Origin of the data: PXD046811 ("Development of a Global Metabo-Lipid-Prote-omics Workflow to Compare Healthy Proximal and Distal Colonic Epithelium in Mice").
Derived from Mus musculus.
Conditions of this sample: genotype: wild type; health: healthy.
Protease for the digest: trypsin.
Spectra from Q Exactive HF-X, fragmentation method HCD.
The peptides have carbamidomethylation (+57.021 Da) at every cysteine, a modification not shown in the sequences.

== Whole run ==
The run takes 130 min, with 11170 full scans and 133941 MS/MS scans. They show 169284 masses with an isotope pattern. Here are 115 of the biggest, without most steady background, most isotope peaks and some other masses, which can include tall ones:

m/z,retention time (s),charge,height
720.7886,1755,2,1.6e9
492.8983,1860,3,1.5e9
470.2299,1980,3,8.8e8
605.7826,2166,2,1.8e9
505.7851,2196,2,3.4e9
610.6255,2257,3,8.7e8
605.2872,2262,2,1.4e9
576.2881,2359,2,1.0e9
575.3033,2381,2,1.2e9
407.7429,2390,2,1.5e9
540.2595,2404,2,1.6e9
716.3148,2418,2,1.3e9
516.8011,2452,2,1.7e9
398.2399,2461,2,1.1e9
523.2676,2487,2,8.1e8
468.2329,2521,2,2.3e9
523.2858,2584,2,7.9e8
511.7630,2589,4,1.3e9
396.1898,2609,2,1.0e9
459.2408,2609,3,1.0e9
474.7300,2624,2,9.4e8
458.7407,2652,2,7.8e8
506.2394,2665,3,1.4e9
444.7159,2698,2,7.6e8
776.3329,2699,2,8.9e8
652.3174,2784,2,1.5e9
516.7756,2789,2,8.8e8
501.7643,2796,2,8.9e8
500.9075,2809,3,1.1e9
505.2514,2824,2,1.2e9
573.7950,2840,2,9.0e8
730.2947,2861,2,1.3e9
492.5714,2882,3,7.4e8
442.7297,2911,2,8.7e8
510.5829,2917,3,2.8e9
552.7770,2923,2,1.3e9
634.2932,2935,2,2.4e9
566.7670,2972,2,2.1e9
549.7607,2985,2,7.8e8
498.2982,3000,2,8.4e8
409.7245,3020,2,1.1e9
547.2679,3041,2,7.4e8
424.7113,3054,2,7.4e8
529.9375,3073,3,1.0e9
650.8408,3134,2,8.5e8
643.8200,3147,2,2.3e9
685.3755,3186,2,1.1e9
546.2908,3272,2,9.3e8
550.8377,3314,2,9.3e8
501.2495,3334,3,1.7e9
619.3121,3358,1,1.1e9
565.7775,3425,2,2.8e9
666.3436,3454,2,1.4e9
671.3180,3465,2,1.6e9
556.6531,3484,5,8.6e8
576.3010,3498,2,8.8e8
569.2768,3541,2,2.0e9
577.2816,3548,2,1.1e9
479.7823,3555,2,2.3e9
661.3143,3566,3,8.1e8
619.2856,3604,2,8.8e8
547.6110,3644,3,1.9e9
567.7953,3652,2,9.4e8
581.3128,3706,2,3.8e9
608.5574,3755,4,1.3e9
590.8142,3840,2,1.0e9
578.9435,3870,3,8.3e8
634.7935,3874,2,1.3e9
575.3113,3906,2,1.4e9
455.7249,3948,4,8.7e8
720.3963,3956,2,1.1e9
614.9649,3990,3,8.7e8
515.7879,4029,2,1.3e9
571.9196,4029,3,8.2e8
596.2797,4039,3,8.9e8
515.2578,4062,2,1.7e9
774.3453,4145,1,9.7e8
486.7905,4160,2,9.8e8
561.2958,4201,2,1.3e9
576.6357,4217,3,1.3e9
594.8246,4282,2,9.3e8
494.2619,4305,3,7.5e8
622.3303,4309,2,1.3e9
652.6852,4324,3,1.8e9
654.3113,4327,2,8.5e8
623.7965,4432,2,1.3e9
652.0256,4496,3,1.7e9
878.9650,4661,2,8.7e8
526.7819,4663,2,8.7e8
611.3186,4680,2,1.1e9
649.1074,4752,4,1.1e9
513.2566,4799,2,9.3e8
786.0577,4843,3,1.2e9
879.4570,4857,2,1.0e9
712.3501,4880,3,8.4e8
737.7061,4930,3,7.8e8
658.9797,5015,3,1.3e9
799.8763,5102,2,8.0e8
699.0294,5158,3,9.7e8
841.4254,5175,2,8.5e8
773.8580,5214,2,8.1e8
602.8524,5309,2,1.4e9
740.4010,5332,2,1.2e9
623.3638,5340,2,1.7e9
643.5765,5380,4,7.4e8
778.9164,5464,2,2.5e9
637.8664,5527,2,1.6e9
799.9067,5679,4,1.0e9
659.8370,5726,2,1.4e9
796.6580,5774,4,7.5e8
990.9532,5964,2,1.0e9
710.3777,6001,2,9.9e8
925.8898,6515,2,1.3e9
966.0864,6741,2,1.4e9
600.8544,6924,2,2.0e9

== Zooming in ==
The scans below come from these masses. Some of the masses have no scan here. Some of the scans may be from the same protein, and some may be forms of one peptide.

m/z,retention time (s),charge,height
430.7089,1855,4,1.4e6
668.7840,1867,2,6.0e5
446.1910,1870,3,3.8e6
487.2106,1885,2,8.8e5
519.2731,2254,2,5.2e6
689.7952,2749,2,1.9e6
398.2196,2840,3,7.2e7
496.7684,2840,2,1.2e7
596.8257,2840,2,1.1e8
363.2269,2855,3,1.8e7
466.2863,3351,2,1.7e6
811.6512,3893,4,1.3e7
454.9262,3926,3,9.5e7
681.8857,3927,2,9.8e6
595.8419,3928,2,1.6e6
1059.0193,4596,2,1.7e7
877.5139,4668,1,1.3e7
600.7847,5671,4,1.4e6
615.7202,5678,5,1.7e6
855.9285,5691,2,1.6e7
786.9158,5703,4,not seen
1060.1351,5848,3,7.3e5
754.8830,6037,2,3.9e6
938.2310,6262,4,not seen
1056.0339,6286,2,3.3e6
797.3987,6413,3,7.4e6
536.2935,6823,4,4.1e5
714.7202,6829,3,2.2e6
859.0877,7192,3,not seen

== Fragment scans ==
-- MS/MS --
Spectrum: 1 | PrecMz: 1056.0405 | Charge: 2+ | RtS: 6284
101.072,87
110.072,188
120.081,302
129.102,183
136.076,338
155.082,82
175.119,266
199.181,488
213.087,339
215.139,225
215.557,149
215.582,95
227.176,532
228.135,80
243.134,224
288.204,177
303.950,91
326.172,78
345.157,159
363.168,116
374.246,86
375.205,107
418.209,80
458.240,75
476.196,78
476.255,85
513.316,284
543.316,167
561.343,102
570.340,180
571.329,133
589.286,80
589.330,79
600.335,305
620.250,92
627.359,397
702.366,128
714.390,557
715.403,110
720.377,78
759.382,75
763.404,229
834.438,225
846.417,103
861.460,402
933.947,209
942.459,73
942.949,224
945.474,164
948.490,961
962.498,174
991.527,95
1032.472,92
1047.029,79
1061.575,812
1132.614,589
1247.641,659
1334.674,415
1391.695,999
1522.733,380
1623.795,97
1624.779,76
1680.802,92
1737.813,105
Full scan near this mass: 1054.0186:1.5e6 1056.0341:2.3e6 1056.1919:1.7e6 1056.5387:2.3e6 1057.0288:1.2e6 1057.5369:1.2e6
Candidate: LIFGGTMGSN[Deamidated]ALSFSGGPGALR (prob. 99%)
Source protein: Keratin, type II cytoskeletal 7 (Krt7, Q9DCV7) (or a close relative)
Peaks accounted for: 120.081 imm F; 155.082 GP internal; 175.119 y1; 199.181 a2; 227.176 b2; 288.204 y2; 363.168 FGGT internal; 374.246 b3; 375.205 IFGG internal; 513.316 y5; 561.343 a6; 570.340 y6; 571.329 b6-H2O; 589.330 b6; 627.359 y7; 702.366 b7-H2O; 714.390 y8; 720.377 b7; 759.382 b8-H2O; 846.417 b9-H2O; 861.460 y9; 933.947 y20-H2O^2+; 942.949 y20^2+; 948.490 y10; 1047.029 parent-H2O^2+; 1061.575 y11; 1132.614 y12; 1247.641 y13; 1334.674 y14; 1391.695 y15; 1522.733 y16; 1623.795 y17; 1680.802 y18; 1737.813 y19

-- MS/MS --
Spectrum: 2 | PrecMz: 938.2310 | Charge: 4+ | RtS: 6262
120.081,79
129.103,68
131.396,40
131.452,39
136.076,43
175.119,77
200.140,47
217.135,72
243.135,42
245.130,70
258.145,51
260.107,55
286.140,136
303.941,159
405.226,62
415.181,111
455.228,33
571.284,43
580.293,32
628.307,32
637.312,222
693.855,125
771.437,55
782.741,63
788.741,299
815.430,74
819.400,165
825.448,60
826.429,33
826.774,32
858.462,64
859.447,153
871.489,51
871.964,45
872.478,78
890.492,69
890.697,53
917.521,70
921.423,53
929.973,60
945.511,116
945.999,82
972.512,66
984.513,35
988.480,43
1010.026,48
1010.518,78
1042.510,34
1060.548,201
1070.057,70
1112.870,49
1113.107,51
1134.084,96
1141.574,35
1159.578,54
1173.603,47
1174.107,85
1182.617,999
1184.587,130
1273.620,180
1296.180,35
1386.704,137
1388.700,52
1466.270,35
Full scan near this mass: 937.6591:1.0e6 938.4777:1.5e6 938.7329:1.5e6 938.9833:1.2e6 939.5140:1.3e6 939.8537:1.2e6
Candidate: DGIEPGHIPGSVNIPFTEFLTNEGLEKSPEEIKR (prob. 90%)
Source protein: 3-mercaptopyruvate sulfurtransferase (Mpst, Q99J99)
Peaks accounted for: 120.081 imm F; 175.119 y1; 200.140 y3-NH3^2+; 217.135 PF-CO internal; 243.135 IE internal; 245.130 PF internal; 258.145 a3; 286.140 b3; 405.226 PGHI internal; 415.181 b4; 455.228 PGSVN internal; 571.284 b12-H2O^2+; 580.293 b12^2+; 628.307 b13-H2O^2+; 637.312 b13^2+; 693.855 b14^2+; 771.437 y6; 788.741 y20^3+; 815.430 y14^2+; 819.400 b8; 826.429 y21^3+; 858.462 y7; 871.964 y15^2+; 945.511 y16^2+; 1010.026 y17^2+; 1042.510 b11-H2O; 1060.548 y18^2+; 1134.084 y19^2+; 1141.574 b12-H2O; 1159.578 b12; 1173.603 y20-H2O^2+; 1174.107 y20-NH3^2+; 1182.617 y20^2+; 1273.620 b13; 1296.180 y22^2+; 1386.704 b14; 1466.270 y26^2+

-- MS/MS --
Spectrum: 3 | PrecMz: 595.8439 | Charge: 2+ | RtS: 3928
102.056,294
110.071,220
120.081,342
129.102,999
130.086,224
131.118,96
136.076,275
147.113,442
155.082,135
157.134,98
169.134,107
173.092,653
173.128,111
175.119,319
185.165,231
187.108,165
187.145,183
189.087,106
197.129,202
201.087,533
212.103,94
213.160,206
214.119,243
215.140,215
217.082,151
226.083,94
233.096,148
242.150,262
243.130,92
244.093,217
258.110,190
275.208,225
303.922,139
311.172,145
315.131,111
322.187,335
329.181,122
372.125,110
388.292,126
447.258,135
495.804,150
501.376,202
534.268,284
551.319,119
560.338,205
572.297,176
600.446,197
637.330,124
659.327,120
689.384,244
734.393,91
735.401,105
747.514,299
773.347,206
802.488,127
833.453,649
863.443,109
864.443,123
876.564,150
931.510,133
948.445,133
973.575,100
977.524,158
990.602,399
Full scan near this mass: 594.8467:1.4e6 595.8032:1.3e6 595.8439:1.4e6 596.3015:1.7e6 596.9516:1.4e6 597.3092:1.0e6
Candidate: AENEFVLLKK (prob. 99%)
Source protein: Keratin, type II cytoskeletal 7 (Krt7, Q9DCV7) (or a close relative)
Peaks accounted for: 102.056 imm E; 120.081 imm F; 129.102 y1-H2O; 130.086 y1-NH3; 147.113 y1; 173.092 a2; 201.087 b2; 275.208 y2; 315.131 b3; 388.292 y3; 495.804 y8^2+; 501.376 y4; 551.319 y9-H2O^2+; 600.446 y5; 747.514 y6; 876.564 y7; 973.575 y8-NH3; 990.602 y8

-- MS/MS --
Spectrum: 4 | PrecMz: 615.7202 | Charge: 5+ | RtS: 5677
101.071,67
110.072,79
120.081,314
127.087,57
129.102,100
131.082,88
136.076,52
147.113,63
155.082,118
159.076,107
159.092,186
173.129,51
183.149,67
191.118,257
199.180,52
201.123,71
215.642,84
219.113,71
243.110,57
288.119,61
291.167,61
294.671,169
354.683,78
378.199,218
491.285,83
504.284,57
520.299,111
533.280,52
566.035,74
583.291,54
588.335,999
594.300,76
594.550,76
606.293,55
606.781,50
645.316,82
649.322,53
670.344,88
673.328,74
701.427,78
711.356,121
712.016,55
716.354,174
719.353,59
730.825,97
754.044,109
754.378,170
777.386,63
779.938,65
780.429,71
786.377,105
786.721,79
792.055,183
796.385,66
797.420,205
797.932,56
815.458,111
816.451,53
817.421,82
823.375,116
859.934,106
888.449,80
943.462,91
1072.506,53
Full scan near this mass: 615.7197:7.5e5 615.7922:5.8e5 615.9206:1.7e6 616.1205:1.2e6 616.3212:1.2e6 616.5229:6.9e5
Candidate: AFGHHSVSLLDGGFRHWLNQNLPISSGK (prob. 90%)
Source protein: 3-mercaptopyruvate sulfurtransferase (Mpst, Q99J99)
Peaks accounted for: 101.071 imm Q; 110.072 imm H; 120.081 imm F; 129.102 y1-H2O; 147.113 y1; 159.092 imm W; 173.129 SL-CO internal; 191.118 a2; 201.123 SL internal; 219.113 b2; 243.110 NQ internal; 291.167 y3; 294.671 y6^2+; 378.199 y4; 491.285 y5; 588.335 y6; 670.344 y12-NH3^2+; 701.427 y7; 711.356 b19^3+; 754.044 b20^3+; 754.378 b20^3+ iso1; 792.055 b21^3+; 815.458 y8; 816.451 y14-H2O^2+; 823.375 b8; 859.934 b16^2+

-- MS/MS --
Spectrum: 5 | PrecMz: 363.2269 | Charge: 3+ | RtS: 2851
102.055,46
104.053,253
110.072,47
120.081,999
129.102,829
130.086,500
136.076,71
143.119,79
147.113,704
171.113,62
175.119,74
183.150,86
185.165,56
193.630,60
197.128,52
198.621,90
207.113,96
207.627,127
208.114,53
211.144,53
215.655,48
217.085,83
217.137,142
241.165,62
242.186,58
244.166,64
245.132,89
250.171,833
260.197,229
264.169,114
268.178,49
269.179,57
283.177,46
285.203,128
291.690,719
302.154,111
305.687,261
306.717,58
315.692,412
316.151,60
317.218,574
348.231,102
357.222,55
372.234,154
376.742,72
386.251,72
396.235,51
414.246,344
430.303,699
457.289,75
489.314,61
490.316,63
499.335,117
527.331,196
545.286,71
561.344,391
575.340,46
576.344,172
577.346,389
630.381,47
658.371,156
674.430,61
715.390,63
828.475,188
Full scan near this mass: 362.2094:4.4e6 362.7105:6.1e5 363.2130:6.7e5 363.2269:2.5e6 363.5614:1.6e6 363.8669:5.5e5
Candidate: RKEIMLGLK (prob. 99%)
Source protein: Glutamine--fructose-6-phosphate aminotransferase [isomerizing] 1 (Gfpt1, P47856)
Peaks accounted for: 102.055 imm E; 104.053 imm M; 129.102 y1-H2O; 130.086 y1-NH3; 143.119 LG-CO internal; 147.113 y1; 171.113 LG internal; 198.621 b3-H2O^2+; 207.627 b3^2+; 215.655 y4^2+; 217.137 IM-CO internal; 242.186 y2-H2O; 245.132 IM internal; 260.197 y2; 264.169 b4^2+; 268.178 b2-NH3; 285.203 b2; 302.154 MLG internal; 317.218 y3; 357.222 parent-H2O^3+; 386.251 a3; 396.235 b3-H2O; 414.246 b3; 430.303 y4; 499.335 a4; 527.331 b4; 561.344 y5; 658.371 b5; 674.430 y6; 828.475 b7

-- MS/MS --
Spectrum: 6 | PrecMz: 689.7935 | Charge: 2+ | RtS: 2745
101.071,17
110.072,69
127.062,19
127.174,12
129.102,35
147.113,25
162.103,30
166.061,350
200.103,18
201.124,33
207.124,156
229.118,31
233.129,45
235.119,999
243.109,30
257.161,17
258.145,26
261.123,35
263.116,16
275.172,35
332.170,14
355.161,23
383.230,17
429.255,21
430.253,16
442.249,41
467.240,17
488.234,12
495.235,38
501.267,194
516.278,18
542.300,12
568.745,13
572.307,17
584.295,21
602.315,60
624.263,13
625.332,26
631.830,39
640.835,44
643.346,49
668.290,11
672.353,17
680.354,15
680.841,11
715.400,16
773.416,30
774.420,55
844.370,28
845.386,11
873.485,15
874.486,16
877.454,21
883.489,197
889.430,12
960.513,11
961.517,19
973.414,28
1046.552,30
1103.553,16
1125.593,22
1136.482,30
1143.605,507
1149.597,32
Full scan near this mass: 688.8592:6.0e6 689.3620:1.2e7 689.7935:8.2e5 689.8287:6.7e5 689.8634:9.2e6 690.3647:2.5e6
Candidate: not identified

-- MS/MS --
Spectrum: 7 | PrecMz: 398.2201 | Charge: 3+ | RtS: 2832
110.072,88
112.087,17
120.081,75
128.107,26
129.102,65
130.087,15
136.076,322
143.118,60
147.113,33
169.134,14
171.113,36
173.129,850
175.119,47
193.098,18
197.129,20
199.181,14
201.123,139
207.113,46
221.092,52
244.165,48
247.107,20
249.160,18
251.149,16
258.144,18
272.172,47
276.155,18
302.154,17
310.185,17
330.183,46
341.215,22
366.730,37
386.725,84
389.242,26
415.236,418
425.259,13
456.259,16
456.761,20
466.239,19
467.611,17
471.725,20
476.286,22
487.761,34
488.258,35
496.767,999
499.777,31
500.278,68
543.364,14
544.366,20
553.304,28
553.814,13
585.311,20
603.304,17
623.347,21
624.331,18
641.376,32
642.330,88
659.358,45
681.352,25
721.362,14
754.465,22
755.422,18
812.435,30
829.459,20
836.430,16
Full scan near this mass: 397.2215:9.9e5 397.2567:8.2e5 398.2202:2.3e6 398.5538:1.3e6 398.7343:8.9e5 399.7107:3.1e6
Candidate: SLYGLGSSRPR (prob. 99%)
Source protein: Keratin, type II cytoskeletal 7 (Krt7, Q9DCV7) (or a close relative)
Peaks accounted for: 112.087 imm R-NH3; 136.076 imm Y; 143.118 GL-CO internal; 171.113 GL internal; 173.129 a2; 175.119 y1; 193.098 YG-CO internal; 201.123 b2; 221.092 YG internal; 258.144 LGS internal; 272.172 y2; 330.183 y6^2+; 386.725 y7^2+; 415.236 y8^2+; 487.761 y9-H2O^2+; 488.258 y9-NH3^2+; 496.767 y9^2+; 553.304 y10^2+; 585.311 y5-NH3; 642.330 y6-NH3; 659.358 y6; 755.422 y7-NH3; 812.435 y8-NH3; 829.459 y8

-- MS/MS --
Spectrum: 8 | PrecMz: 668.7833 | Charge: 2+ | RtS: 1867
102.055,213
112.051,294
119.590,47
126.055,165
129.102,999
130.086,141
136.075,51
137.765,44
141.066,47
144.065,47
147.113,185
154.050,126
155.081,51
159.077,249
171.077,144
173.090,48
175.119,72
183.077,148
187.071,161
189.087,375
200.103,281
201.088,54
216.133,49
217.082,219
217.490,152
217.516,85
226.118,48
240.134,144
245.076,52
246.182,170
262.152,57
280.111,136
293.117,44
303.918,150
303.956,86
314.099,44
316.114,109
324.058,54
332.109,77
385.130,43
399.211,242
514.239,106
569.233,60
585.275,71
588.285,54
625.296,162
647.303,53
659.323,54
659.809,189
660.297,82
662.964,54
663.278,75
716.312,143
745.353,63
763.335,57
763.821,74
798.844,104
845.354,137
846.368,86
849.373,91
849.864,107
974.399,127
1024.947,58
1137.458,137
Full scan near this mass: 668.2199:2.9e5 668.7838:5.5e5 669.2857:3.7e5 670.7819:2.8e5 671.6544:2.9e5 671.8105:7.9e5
Candidate: AQYEEMAN[Deamidated]HSR (prob. 99%)
Source protein: Keratin, type II cytoskeletal 7 (Krt7, Q9DCV7) (or a close relative)
Peaks accounted for: 102.055 imm E; 136.075 imm Y; 175.119 y1; 183.077 b2-NH3; 200.103 b2; 262.152 y2; 399.211 y3; 514.239 y4; 569.233 y9^2+; 585.275 y5; 716.312 y6; 845.354 y7; 974.399 y8; 1137.458 y9

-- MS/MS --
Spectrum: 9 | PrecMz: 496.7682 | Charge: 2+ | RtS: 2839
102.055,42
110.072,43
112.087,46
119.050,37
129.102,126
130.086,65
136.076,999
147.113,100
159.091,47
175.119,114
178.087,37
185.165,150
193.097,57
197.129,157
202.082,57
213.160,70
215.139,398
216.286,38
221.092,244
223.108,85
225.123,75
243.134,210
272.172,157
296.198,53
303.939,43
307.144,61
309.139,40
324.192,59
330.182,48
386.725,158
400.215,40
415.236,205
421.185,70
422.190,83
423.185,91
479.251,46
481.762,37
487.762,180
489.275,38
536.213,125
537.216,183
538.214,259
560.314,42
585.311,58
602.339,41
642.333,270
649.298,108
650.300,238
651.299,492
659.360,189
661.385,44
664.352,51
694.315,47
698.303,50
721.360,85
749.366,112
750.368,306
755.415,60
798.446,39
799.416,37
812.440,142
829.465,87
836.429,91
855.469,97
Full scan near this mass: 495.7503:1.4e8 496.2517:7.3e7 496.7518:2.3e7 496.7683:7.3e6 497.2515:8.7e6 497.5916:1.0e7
Compared with scan 7, this peptide measures about 200.12 Da lighter. The two peak together, so the shorter may have broken off the longer in the ion source. The peaks in common include that scan's y1, y2, y6, y6^2+, y7^2+, y8 and y8^2+.
Candidate: YGLGSSRPR (prob. 99%)
Source protein: Keratin, type II cytoskeletal 7 (Krt7, Q9DCV7) (or a close relative)
Peaks accounted for: 112.087 imm R-NH3; 136.076 imm Y; 175.119 y1; 193.097 a2; 221.092 b2; 272.172 y2; 330.182 y6^2+; 386.725 y7^2+; 415.236 y8^2+; 487.762 parent-H2O^2+; 585.311 y5-NH3; 602.339 y5; 642.333 y6-NH3; 659.360 y6; 721.360 b7; 755.415 y7-NH3; 812.440 y8-NH3; 829.465 y8

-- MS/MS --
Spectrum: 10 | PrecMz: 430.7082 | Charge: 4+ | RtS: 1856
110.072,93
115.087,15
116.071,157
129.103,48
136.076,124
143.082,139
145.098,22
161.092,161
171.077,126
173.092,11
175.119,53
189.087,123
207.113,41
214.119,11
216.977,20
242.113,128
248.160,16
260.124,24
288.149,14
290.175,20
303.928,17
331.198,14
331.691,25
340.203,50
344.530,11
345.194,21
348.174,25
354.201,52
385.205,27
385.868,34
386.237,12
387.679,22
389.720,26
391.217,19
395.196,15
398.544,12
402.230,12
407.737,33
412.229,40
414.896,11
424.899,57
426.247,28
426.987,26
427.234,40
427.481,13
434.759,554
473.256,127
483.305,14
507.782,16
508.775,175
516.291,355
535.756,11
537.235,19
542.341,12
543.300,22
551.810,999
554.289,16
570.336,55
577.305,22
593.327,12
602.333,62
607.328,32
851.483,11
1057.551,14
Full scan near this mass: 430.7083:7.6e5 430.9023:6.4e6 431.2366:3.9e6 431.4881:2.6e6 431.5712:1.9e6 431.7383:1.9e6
Candidate: RMPCHKPYLCETK (prob. 90%)
Source protein: Nuclear transcription factor, X-box binding-like 1 (Nfxl1, E9Q8I7)
Peaks accounted for: 110.072 imm H; 116.071 y2-NH3^2+; 129.103 y1-H2O; 136.076 imm Y; 248.160 y2; 288.149 b2; 385.205 b3; 395.196 b9^3+; 535.756 b8^2+; 537.235 y4

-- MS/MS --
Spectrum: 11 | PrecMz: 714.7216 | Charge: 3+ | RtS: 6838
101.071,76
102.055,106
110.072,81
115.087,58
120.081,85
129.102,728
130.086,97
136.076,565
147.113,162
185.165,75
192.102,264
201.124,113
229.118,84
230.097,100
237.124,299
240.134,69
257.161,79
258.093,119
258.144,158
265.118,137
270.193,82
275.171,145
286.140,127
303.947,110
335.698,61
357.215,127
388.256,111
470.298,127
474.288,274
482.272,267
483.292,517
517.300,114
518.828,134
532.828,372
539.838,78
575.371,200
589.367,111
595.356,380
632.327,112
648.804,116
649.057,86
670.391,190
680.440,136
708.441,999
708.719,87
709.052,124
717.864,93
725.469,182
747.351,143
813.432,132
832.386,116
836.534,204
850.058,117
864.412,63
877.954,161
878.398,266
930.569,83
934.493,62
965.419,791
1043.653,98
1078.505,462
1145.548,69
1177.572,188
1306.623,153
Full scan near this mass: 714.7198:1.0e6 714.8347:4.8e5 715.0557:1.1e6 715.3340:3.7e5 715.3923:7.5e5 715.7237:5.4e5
Candidate: RLPDLIKEVLSMDDEIQK (prob. 99%)
Source protein: Glutamine--fructose-6-phosphate aminotransferase [isomerizing] 1 (Gfpt1, P47856)
Peaks accounted for: 101.071 imm Q; 102.055 imm E; 129.102 y1-H2O; 130.086 y1-NH3; 147.113 y1; 201.124 LS internal; 229.118 DL internal; 257.161 y2-H2O; 258.144 y2-NH3; 270.193 b2; 275.171 y2; 357.215 KEV internal; 388.256 y3; 470.298 DLIK internal; 474.288 b8-H2O^2+; 482.272 b4; 483.292 b8^2+; 517.300 y4; 532.828 b9^2+; 589.367 b10^2+; 595.356 b5; 632.327 y5; 680.440 a6; 708.441 b6; 708.719 parent-H2O^3+; 709.052 parent-NH3^3+; 717.864 y12^2+; 747.351 y6; 813.432 b14^2+; 836.534 b7; 877.954 b15^2+; 878.398 y7; 934.493 b16^2+; 965.419 y8; 1078.505 y9; 1177.572 y10; 1306.623 y11

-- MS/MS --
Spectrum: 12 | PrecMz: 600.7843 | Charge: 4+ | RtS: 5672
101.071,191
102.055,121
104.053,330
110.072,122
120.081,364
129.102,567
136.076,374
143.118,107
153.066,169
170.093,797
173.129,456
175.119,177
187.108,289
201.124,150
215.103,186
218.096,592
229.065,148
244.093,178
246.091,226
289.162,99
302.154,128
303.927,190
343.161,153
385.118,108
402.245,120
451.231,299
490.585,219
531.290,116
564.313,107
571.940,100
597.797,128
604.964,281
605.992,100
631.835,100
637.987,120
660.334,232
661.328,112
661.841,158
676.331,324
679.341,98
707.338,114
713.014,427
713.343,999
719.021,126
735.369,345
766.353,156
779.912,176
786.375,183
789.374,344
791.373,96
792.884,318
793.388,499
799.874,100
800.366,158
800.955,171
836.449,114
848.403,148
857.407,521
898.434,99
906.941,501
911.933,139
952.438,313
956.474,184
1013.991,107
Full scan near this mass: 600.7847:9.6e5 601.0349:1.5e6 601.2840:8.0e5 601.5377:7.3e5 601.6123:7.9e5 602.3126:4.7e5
Candidate: NMQDVVEDFKNKYEEEINR (prob. 99%)
Source protein: Keratin, type II cytoskeletal 7 (Krt7, Q9DCV7) (or a close relative)
Peaks accounted for: 101.071 imm Q; 102.055 imm E; 104.053 imm M; 120.081 imm F; 136.076 imm Y; 175.119 y1; 187.108 DV-CO internal; 215.103 DV internal; 218.096 a2; 229.065 b2-NH3; 244.093 QD internal; 246.091 b2; 289.162 y2; 343.161 QDV internal; 402.245 y3; 490.585 y11^3+; 531.290 y4; 571.940 y13^3+; 597.797 y9^2+; 604.964 y14^3+; 637.987 y15^3+; 660.334 y5; 661.841 y10^2+; 676.331 y16^3+; 719.021 y17^3+; 735.369 y11^2+; 789.374 y6; 792.884 y12^2+; 793.388 y12^2+ iso1; 848.403 y13-H2O^2+; 857.407 y13^2+; 898.434 y14-NH3^2+; 906.941 y14^2+; 952.438 y7; 956.474 y15^2+; 1013.991 y16^2+

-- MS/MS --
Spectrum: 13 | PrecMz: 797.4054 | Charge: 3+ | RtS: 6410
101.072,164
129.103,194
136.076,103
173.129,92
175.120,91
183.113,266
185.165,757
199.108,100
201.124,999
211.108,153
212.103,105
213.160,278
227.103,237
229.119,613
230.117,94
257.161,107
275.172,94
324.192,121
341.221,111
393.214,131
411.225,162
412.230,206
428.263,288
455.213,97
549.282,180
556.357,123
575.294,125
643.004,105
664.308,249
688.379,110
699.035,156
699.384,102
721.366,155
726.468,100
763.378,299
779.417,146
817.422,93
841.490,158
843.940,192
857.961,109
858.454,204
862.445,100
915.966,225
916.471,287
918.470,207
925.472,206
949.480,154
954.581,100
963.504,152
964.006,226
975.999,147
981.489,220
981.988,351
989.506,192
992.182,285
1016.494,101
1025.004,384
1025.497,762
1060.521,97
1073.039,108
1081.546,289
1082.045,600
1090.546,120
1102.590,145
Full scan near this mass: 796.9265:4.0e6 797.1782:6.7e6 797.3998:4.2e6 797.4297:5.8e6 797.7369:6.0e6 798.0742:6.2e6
Candidate: EVLSMDDEIQKLATELYHQK (prob. 99%)
Source protein: Glutamine--fructose-6-phosphate aminotransferase [isomerizing] 1 (Gfpt1, P47856)
Peaks accounted for: 101.072 imm Q; 129.103 y1-H2O; 136.076 imm Y; 201.124 a2; 211.108 b2-H2O; 229.119 b2; 257.161 y2-H2O; 275.172 y2; 324.192 b3-H2O; 411.225 b4-H2O; 412.230 y3; 575.294 y4; 688.379 y5; 721.366 y18^3+; 817.422 y6; 858.454 y14^2+; 915.966 y15^2+; 916.471 y15^2+ iso1; 918.470 y7; 981.489 y16^2+; 981.988 y16^2+ iso1; 989.506 y8; 1016.494 y17-NH3^2+; 1025.004 y17^2+; 1025.497 y17^2+ iso1; 1073.039 y18-NH3^2+; 1081.546 y18^2+; 1082.045 y18^2+ iso1; 1102.590 y9

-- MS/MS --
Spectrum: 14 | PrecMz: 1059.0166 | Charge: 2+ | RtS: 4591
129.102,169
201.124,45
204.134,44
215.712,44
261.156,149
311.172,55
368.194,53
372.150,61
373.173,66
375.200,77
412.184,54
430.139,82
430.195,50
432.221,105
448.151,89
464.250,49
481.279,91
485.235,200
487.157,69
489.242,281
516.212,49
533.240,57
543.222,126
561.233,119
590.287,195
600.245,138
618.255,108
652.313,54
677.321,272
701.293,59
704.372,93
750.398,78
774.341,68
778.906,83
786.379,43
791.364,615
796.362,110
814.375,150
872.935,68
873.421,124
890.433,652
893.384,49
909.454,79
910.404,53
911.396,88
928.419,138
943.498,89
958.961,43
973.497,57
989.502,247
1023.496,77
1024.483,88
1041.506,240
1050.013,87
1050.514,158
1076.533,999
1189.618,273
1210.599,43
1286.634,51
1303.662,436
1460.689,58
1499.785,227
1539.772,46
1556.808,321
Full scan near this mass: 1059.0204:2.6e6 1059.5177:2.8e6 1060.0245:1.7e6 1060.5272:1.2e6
Candidate: LSGDGMGPVNISVVNSTGGNGGK (prob. 99%)
Source protein: Keratin, type II cytoskeletal 7 (Krt7, Q9DCV7) (or a close relative)
Peaks accounted for: 129.102 y1-H2O; 201.124 b2; 204.134 y2; 261.156 y3; 311.172 PVN internal; 368.194 GPVN internal; 373.173 b4; 375.200 y4; 412.184 b5-H2O; 430.195 b5; 432.221 y5; 489.242 y6; 533.240 a6; 543.222 b6-H2O; 561.233 b6; 590.287 y7; 600.245 b7-H2O; 618.255 b7; 677.321 y8; 750.398 y16^2+; 774.341 y9-NH3; 778.906 y17^2+; 786.379 a9; 791.364 y9; 796.362 b9-H2O; 814.375 b9; 872.935 y19^2+; 890.433 y10; 910.404 b10-H2O; 911.396 b10-NH3; 928.419 b10; 958.961 y21^2+; 989.502 y11; 1023.496 b11-H2O; 1024.483 b11-NH3; 1041.506 b11; 1050.013 parent-H2O^2+; 1050.514 parent-NH3^2+; 1076.533 y12; 1189.618 y13; 1286.634 y14-NH3; 1303.662 y14; 1499.785 y16; 1539.772 y17-NH3; 1556.808 y17

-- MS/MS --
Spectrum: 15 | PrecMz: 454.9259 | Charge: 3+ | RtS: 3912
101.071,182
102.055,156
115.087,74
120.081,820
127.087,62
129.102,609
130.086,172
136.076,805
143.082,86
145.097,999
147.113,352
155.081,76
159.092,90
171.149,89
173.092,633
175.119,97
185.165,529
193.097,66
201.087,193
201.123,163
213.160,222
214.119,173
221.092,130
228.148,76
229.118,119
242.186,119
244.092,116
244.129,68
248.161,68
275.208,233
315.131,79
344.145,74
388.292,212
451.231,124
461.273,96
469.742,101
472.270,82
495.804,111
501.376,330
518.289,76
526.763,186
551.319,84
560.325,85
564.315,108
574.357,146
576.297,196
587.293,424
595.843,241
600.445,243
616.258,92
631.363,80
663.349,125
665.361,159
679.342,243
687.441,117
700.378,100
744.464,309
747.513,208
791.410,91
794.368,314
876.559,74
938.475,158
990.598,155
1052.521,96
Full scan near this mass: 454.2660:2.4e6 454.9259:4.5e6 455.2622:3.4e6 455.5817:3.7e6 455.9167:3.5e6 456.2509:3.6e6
Relative to scan 3, the neutral mass is about 172.08 Da heavier. The two peak together, so the shorter may have broken off the longer in the ion source. The peaks in common include scan 3's y2, y3, y4, y5, y6, y7, y8 and y8^2+.
Candidate: TAAENEFVLLKK (prob. 99%)
Source protein: Keratin, type II cytoskeletal 7 (Krt7, Q9DCV7) (or a close relative)
Peaks accounted for: 102.055 imm E; 115.087 AA-CO internal; 120.081 imm F; 129.102 y1-H2O; 130.086 y1-NH3; 143.082 AA internal; 145.097 a2; 147.113 y1; 155.081 b2-H2O; 173.092 b2; 185.165 VL-CO internal; 201.087 AE internal; 213.160 VL internal; 242.186 LK internal; 244.092 EN internal; 244.129 b3; 275.208 y2; 315.131 AEN internal; 388.292 y3; 495.804 y8^2+; 501.376 y4; 551.319 y9-H2O^2+; 560.325 y9^2+; 595.843 y10^2+; 600.445 y5; 616.258 b6; 631.363 y11^2+; 747.513 y6; 876.559 y7; 990.598 y8
Likely also present: IDDIFER (2+, m/z 454.23): 175.119 y1; 229.118 b2; 344.145 b3; 451.231 y3; 564.315 y4; 679.342 y5; 794.368 y6

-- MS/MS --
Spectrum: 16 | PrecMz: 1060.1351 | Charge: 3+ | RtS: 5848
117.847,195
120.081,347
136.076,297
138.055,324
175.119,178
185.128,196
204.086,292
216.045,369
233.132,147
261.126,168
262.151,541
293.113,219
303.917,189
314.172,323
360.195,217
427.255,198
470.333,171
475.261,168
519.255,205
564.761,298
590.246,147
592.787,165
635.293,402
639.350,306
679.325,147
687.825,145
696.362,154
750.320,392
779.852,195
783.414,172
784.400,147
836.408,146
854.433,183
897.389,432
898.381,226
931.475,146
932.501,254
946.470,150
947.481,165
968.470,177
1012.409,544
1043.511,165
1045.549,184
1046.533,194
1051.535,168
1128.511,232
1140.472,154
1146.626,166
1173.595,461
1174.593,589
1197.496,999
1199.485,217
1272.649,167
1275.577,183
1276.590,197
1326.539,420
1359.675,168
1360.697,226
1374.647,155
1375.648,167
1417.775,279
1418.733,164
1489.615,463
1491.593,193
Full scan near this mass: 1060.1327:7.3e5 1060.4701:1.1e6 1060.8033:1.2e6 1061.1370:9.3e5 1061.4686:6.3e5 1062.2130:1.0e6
Candidate: HSLSTLGSANCFVDSLYEGQDFDCNVSR (prob. 99%)
Source protein: Heat shock 70 kDa protein 14 (Hspa14, Q99M31)
Peaks accounted for: 120.081 imm F; 136.076 imm Y; 175.119 y1; 262.151 y2; 293.113 YE internal; 475.261 y4; 564.761 b11^2+; 590.246 y10-H2O^2+; 635.293 y5; 639.350 b6; 687.825 b13^2+; 696.362 b7; 750.320 y6; 779.852 b15-H2O^2+; 854.433 b9; 897.389 y7; 968.470 b10; 1012.409 y8; 1128.511 b11; 1140.472 y9; 1197.496 y10; 1275.577 b12; 1276.590 b12 iso1; 1326.539 y11; 1374.647 b13; 1375.648 b13 iso1; 1489.615 y12

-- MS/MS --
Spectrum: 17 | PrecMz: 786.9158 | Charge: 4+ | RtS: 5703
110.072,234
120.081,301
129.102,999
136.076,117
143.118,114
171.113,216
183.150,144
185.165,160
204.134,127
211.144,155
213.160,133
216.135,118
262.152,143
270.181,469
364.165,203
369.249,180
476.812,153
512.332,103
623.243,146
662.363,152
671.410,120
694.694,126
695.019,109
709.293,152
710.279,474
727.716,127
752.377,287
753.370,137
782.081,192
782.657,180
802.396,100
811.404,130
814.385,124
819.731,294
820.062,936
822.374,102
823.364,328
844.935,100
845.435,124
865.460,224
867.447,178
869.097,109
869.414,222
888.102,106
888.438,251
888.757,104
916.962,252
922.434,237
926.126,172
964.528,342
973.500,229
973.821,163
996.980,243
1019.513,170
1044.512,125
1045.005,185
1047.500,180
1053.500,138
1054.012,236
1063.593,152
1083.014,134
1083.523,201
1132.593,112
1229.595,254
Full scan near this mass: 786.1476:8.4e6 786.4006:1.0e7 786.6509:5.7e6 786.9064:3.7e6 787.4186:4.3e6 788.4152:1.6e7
Candidate: KVDLSKPLVATCGSGVTACHVVLGAFLCGK (prob. 90%)
Source protein: 3-mercaptopyruvate sulfurtransferase (Mpst, Q99J99)
Peaks accounted for: 110.072 imm H; 120.081 imm F; 129.102 y1-H2O; 204.134 y2; 211.144 b2-NH3; 270.181 VLG internal; 364.165 y3; 369.249 VVLG internal; 671.410 b6; 694.694 b20^3+; 727.716 b21^3+; 752.377 y7; 782.657 parent-NH3^4+; 844.935 y16^2+; 845.435 y16^2+ iso1; 865.460 y8; 916.962 y18^2+; 964.528 y9; 996.980 y19^2+; 1047.500 y20^2+; 1063.593 y10; 1083.014 y21^2+; 1083.523 y21^2+ iso1

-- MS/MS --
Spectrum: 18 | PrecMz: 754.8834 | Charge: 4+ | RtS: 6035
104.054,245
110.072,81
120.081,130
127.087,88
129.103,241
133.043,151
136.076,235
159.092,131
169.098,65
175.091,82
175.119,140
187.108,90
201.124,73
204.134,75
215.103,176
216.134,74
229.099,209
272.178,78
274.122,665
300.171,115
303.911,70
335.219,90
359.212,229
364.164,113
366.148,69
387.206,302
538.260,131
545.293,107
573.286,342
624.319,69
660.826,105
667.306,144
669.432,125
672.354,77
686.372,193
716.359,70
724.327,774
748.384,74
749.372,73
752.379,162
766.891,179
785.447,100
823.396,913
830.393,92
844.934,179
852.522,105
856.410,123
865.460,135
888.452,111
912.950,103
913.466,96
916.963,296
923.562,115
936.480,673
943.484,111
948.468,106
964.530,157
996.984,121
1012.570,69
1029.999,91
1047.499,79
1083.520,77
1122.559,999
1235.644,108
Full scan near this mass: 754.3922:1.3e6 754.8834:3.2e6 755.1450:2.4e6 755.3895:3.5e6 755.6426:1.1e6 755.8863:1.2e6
Compared with scan 17, this peptide measures about 128.13 Da lighter. Recurring here: that scan's y3, y7, y8, y9, y16^2+, y18^2+, y19^2+ and y20^2+.
Candidate: VDLSKPLVATCGSGVTACHVVLGAFLCGK (prob. 90%)
Source protein: 3-mercaptopyruvate sulfurtransferase (Mpst, Q99J99)
Peaks accounted for: 110.072 imm H; 120.081 imm F; 129.103 y1-H2O; 133.043 imm C(cam); 187.108 a2; 204.134 y2; 215.103 b2; 364.164 y3; 624.319 y5; 716.359 y13^2+; 752.379 y7; 766.891 y14^2+; 844.934 y16^2+; 852.522 b8; 865.460 y8; 888.452 y17^2+; 916.963 y18^2+; 923.562 b9; 964.530 y9; 996.984 y19^2+; 1047.499 y20^2+

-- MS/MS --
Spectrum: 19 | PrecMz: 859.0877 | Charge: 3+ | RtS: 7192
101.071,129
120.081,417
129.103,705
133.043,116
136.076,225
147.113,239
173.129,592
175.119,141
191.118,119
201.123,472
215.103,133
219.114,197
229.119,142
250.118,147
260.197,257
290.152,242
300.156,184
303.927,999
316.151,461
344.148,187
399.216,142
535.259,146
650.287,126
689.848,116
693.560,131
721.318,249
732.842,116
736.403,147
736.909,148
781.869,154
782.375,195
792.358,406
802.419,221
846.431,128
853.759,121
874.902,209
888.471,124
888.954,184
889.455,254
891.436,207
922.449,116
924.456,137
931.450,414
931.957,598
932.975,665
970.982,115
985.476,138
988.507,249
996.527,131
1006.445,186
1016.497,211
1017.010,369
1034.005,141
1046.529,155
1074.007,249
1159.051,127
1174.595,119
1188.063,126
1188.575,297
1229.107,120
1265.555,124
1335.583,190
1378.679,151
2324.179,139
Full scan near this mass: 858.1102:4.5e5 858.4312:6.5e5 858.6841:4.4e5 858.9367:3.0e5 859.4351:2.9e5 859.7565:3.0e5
Candidate: SLDLDGIIADVKAQYEEMANHSR (prob. 90%)
Source protein: Keratin, type II cytoskeletal 7 (Krt7, Q9DCV7) (or a close relative)
Peaks accounted for: 101.071 imm Q; 136.076 imm Y; 173.129 a2; 175.119 y1; 201.123 b2; 300.156 IAD internal; 316.151 b3; 399.216 y3; 781.869 y13^2+; 782.375 y13^2+ iso1; 874.902 y15^2+; 922.449 b17-NH3^2+; 931.450 y16^2+; 931.957 y16^2+ iso1; 1016.497 y18^2+; 1074.007 y19^2+; 1188.063 y21^2+; 1188.575 y21^2+ iso1; 1335.583 y11

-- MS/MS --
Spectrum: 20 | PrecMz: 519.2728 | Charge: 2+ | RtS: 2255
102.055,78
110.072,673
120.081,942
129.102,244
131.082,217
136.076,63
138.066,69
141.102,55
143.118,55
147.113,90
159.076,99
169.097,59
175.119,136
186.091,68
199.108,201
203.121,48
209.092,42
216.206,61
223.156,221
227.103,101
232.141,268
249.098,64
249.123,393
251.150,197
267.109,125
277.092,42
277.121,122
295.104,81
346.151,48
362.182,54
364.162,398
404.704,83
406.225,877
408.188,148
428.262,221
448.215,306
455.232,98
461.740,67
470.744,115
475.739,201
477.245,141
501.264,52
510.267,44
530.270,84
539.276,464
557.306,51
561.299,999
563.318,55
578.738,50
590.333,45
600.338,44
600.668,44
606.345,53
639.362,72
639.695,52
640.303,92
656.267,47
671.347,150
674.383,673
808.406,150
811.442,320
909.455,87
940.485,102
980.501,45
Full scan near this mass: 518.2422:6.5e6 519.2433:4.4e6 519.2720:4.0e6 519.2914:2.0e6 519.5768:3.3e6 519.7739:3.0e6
Candidate: PEHIISEGR (prob. 99%)
Source protein: 3-mercaptopyruvate sulfurtransferase (Mpst, Q99J99)
Peaks accounted for: 102.055 imm E; 110.072 imm H; 175.119 y1; 199.108 a2; 209.092 b2-H2O; 223.156 HI-CO internal; 227.103 b2; 232.141 y2; 249.098 EH-H2O internal; 251.150 HI internal; 267.109 EH internal; 346.151 b3-H2O; 364.162 b3; 406.225 y7^2+; 448.215 y4; 461.740 y8-H2O^2+; 470.744 y8^2+; 477.245 b4; 510.267 parent-H2O^2+; 561.299 y5; 590.333 b5; 674.383 y6; 811.442 y7; 940.485 y8

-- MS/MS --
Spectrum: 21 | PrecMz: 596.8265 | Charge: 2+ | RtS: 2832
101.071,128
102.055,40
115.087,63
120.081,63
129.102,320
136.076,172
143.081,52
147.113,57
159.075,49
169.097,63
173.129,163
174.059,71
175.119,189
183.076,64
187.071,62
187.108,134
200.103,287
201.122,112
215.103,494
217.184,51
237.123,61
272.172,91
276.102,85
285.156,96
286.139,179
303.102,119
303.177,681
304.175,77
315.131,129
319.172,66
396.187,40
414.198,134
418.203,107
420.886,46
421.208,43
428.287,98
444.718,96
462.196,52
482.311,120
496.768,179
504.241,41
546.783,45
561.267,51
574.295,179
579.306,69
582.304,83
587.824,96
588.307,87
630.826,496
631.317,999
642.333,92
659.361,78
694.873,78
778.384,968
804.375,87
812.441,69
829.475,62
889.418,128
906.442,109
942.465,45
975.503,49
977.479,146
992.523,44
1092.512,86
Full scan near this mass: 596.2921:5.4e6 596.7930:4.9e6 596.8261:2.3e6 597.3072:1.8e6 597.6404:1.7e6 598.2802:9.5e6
The same neutral mass as scan 7, at another charge and at about the same time. Recurring here: that scan's b2, y1, y2, y6, y8 and y9^2+.
Candidate: SLYGLGSSRPR (prob. 99%)
Source protein: Keratin, type II cytoskeletal 7 (Krt7, Q9DCV7) (or a close relative)
Peaks accounted for: 136.076 imm Y; 173.129 a2; 175.119 y1; 201.122 b2; 272.172 y2; 421.208 b4; 496.768 y9^2+; 587.824 parent-H2O^2+; 588.307 parent-NH3^2+; 642.333 y6-NH3; 659.361 y6; 812.441 y8-NH3; 829.475 y8; 975.503 y9-NH3; 992.523 y9
Likely also present: VDAQFGGVDQR (2+, m/z 596.29): 215.103 b2; 286.139 b3; 303.177 y2; 414.198 b4; 418.203 y3; 561.267 b5; 574.295 y5; 631.317 y6; 778.384 y7; 906.442 y8; 977.479 y9; 1092.512 y10

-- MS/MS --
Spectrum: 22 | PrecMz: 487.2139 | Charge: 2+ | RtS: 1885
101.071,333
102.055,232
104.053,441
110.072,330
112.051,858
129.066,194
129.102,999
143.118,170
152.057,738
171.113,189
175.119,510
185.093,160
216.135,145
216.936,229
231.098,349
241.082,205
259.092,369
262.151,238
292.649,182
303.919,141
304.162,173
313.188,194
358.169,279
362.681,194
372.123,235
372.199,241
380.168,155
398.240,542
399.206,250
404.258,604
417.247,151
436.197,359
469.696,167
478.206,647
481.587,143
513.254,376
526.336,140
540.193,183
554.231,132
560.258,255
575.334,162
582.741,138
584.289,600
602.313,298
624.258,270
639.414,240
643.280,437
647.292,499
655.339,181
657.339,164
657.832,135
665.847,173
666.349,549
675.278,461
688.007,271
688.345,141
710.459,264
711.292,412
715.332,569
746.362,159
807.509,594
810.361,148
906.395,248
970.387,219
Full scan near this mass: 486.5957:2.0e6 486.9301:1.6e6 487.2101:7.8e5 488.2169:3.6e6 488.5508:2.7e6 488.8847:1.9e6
Relative to scan 8, the neutral mass is about 363.14 Da lighter. Shared peaks include that scan's y1, y2 and y3.
Candidate: EEMANHSR (prob. 99%)
Source protein: Keratin, type II cytoskeletal 7 (Krt7, Q9DCV7) (or a close relative)
Peaks accounted for: 102.055 a1; 104.053 imm M; 110.072 imm H; 175.119 y1; 231.098 a2; 241.082 b2-H2O; 259.092 b2; 262.151 y2; 292.649 y5^2+; 358.169 y6^2+; 372.123 b3-H2O; 399.206 y3; 478.206 parent-H2O^2+; 513.254 y4; 584.289 y5; 715.332 y6

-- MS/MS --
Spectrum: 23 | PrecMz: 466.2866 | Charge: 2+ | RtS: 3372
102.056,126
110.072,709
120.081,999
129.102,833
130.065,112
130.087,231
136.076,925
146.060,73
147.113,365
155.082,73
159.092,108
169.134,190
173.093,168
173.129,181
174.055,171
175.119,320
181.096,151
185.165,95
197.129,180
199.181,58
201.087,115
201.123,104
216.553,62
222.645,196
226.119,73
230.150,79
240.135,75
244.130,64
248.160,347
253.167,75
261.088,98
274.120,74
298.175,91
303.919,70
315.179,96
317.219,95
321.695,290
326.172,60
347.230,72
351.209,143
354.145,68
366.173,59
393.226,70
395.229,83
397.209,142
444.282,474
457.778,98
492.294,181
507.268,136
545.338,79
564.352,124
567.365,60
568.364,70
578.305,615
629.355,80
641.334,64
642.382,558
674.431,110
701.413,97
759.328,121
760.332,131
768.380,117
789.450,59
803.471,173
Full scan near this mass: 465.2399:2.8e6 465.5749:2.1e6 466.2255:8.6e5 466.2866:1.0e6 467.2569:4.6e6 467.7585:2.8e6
Against scan 5, this peptide measures about 156.10 Da lighter. Recurring here: scan 5's y1, y3 and y6.
Candidate: KEIMLGLK (prob. 90%)
Source protein: Glutamine--fructose-6-phosphate aminotransferase [isomerizing] 1 (Gfpt1, P47856)
Peaks accounted for: 102.056 imm E; 129.102 y1-H2O; 130.087 y1-NH3; 147.113 y1; 230.150 a2; 240.135 b2-H2O; 317.219 y3; 457.778 parent-NH3^2+; 674.431 y6; 803.471 y7

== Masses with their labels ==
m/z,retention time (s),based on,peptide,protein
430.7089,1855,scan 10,RMPCHKPYLCETK,Nfxl1
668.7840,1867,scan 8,AQYEEMAN[Deamidated]HSR,Krt7 (or a close relative)
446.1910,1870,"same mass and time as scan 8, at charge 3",AQYEEMAN[Deamidated]HSR,Krt7 (or a close relative)
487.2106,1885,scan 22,EEMANHSR,Krt7 (or a close relative)
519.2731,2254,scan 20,PEHIISEGR,Mpst
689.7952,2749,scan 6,not assigned,-
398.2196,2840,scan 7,SLYGLGSSRPR,Krt7 (or a close relative)
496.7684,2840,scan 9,YGLGSSRPR,Krt7 (or a close relative)
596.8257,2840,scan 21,SLYGLGSSRPR,Krt7 (or a close relative)
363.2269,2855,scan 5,RKEIMLGLK,Gfpt1
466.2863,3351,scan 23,KEIMLGLK,Gfpt1
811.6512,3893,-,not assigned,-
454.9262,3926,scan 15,TAAENEFVLLKK,Krt7 (or a close relative)
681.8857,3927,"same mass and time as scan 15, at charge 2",TAAENEFVLLKK,Krt7 (or a close relative)
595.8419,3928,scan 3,AENEFVLLKK,Krt7 (or a close relative)
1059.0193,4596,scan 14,LSGDGMGPVNISVVNSTGGNGGK,Krt7 (or a close relative)
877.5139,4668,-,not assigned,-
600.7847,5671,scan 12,NMQDVVEDFKNKYEEEINR,Krt7 (or a close relative)
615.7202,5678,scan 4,AFGHHSVSLLDGGFRHWLNQNLPISSGK,Mpst
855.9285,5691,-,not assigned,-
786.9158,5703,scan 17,KVDLSKPLVATCGSGVTACHVVLGAFLCGK,Mpst
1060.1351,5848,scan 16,HSLSTLGSANCFVDSLYEGQDFDCNVSR,Hspa14
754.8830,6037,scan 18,VDLSKPLVATCGSGVTACHVVLGAFLCGK,Mpst
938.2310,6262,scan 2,DGIEPGHIPGSVNIPFTEFLTNEGLEKSPEEIKR,Mpst
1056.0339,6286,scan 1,LIFGGTMGSN[Deamidated]ALSFSGGPGALR,Krt7 (or a close relative)
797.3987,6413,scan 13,EVLSMDDEIQKLATELYHQK,Gfpt1
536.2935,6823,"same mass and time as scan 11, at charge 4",RLPDLIKEVLSMDDEIQK,Gfpt1
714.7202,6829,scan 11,RLPDLIKEVLSMDDEIQK,Gfpt1
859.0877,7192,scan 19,SLDLDGIIADVKAQYEEMANHSR,Krt7 (or a close relative)

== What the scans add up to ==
- Scans 1, 3, 7, 8, 9, 12, 14, 15, 19, 21 and 22: 10 peptides of Keratin, type II cytoskeletal 7 (Krt7, Q9DCV7). These scans cover residues 32-42, 162-180, 182-193, 248-270 and 397-441 of its 457 residues. 2 of the peptides could also come from a close relative.
- Scans 2, 4, 17, 18 and 20: 5 peptides of 3-mercaptopyruvate sulfurtransferase (Mpst, Q99J99). These scans cover residues 119-146, 198-231, 237-266 and 285-293 of its 297 residues.
- Scans 5, 11, 13 and 23: 4 peptides of Glutamine--fructose-6-phosphate aminotransferase [isomerizing] 1 (Gfpt1, P47856). These scans cover residues 519-554 of its 697 residues.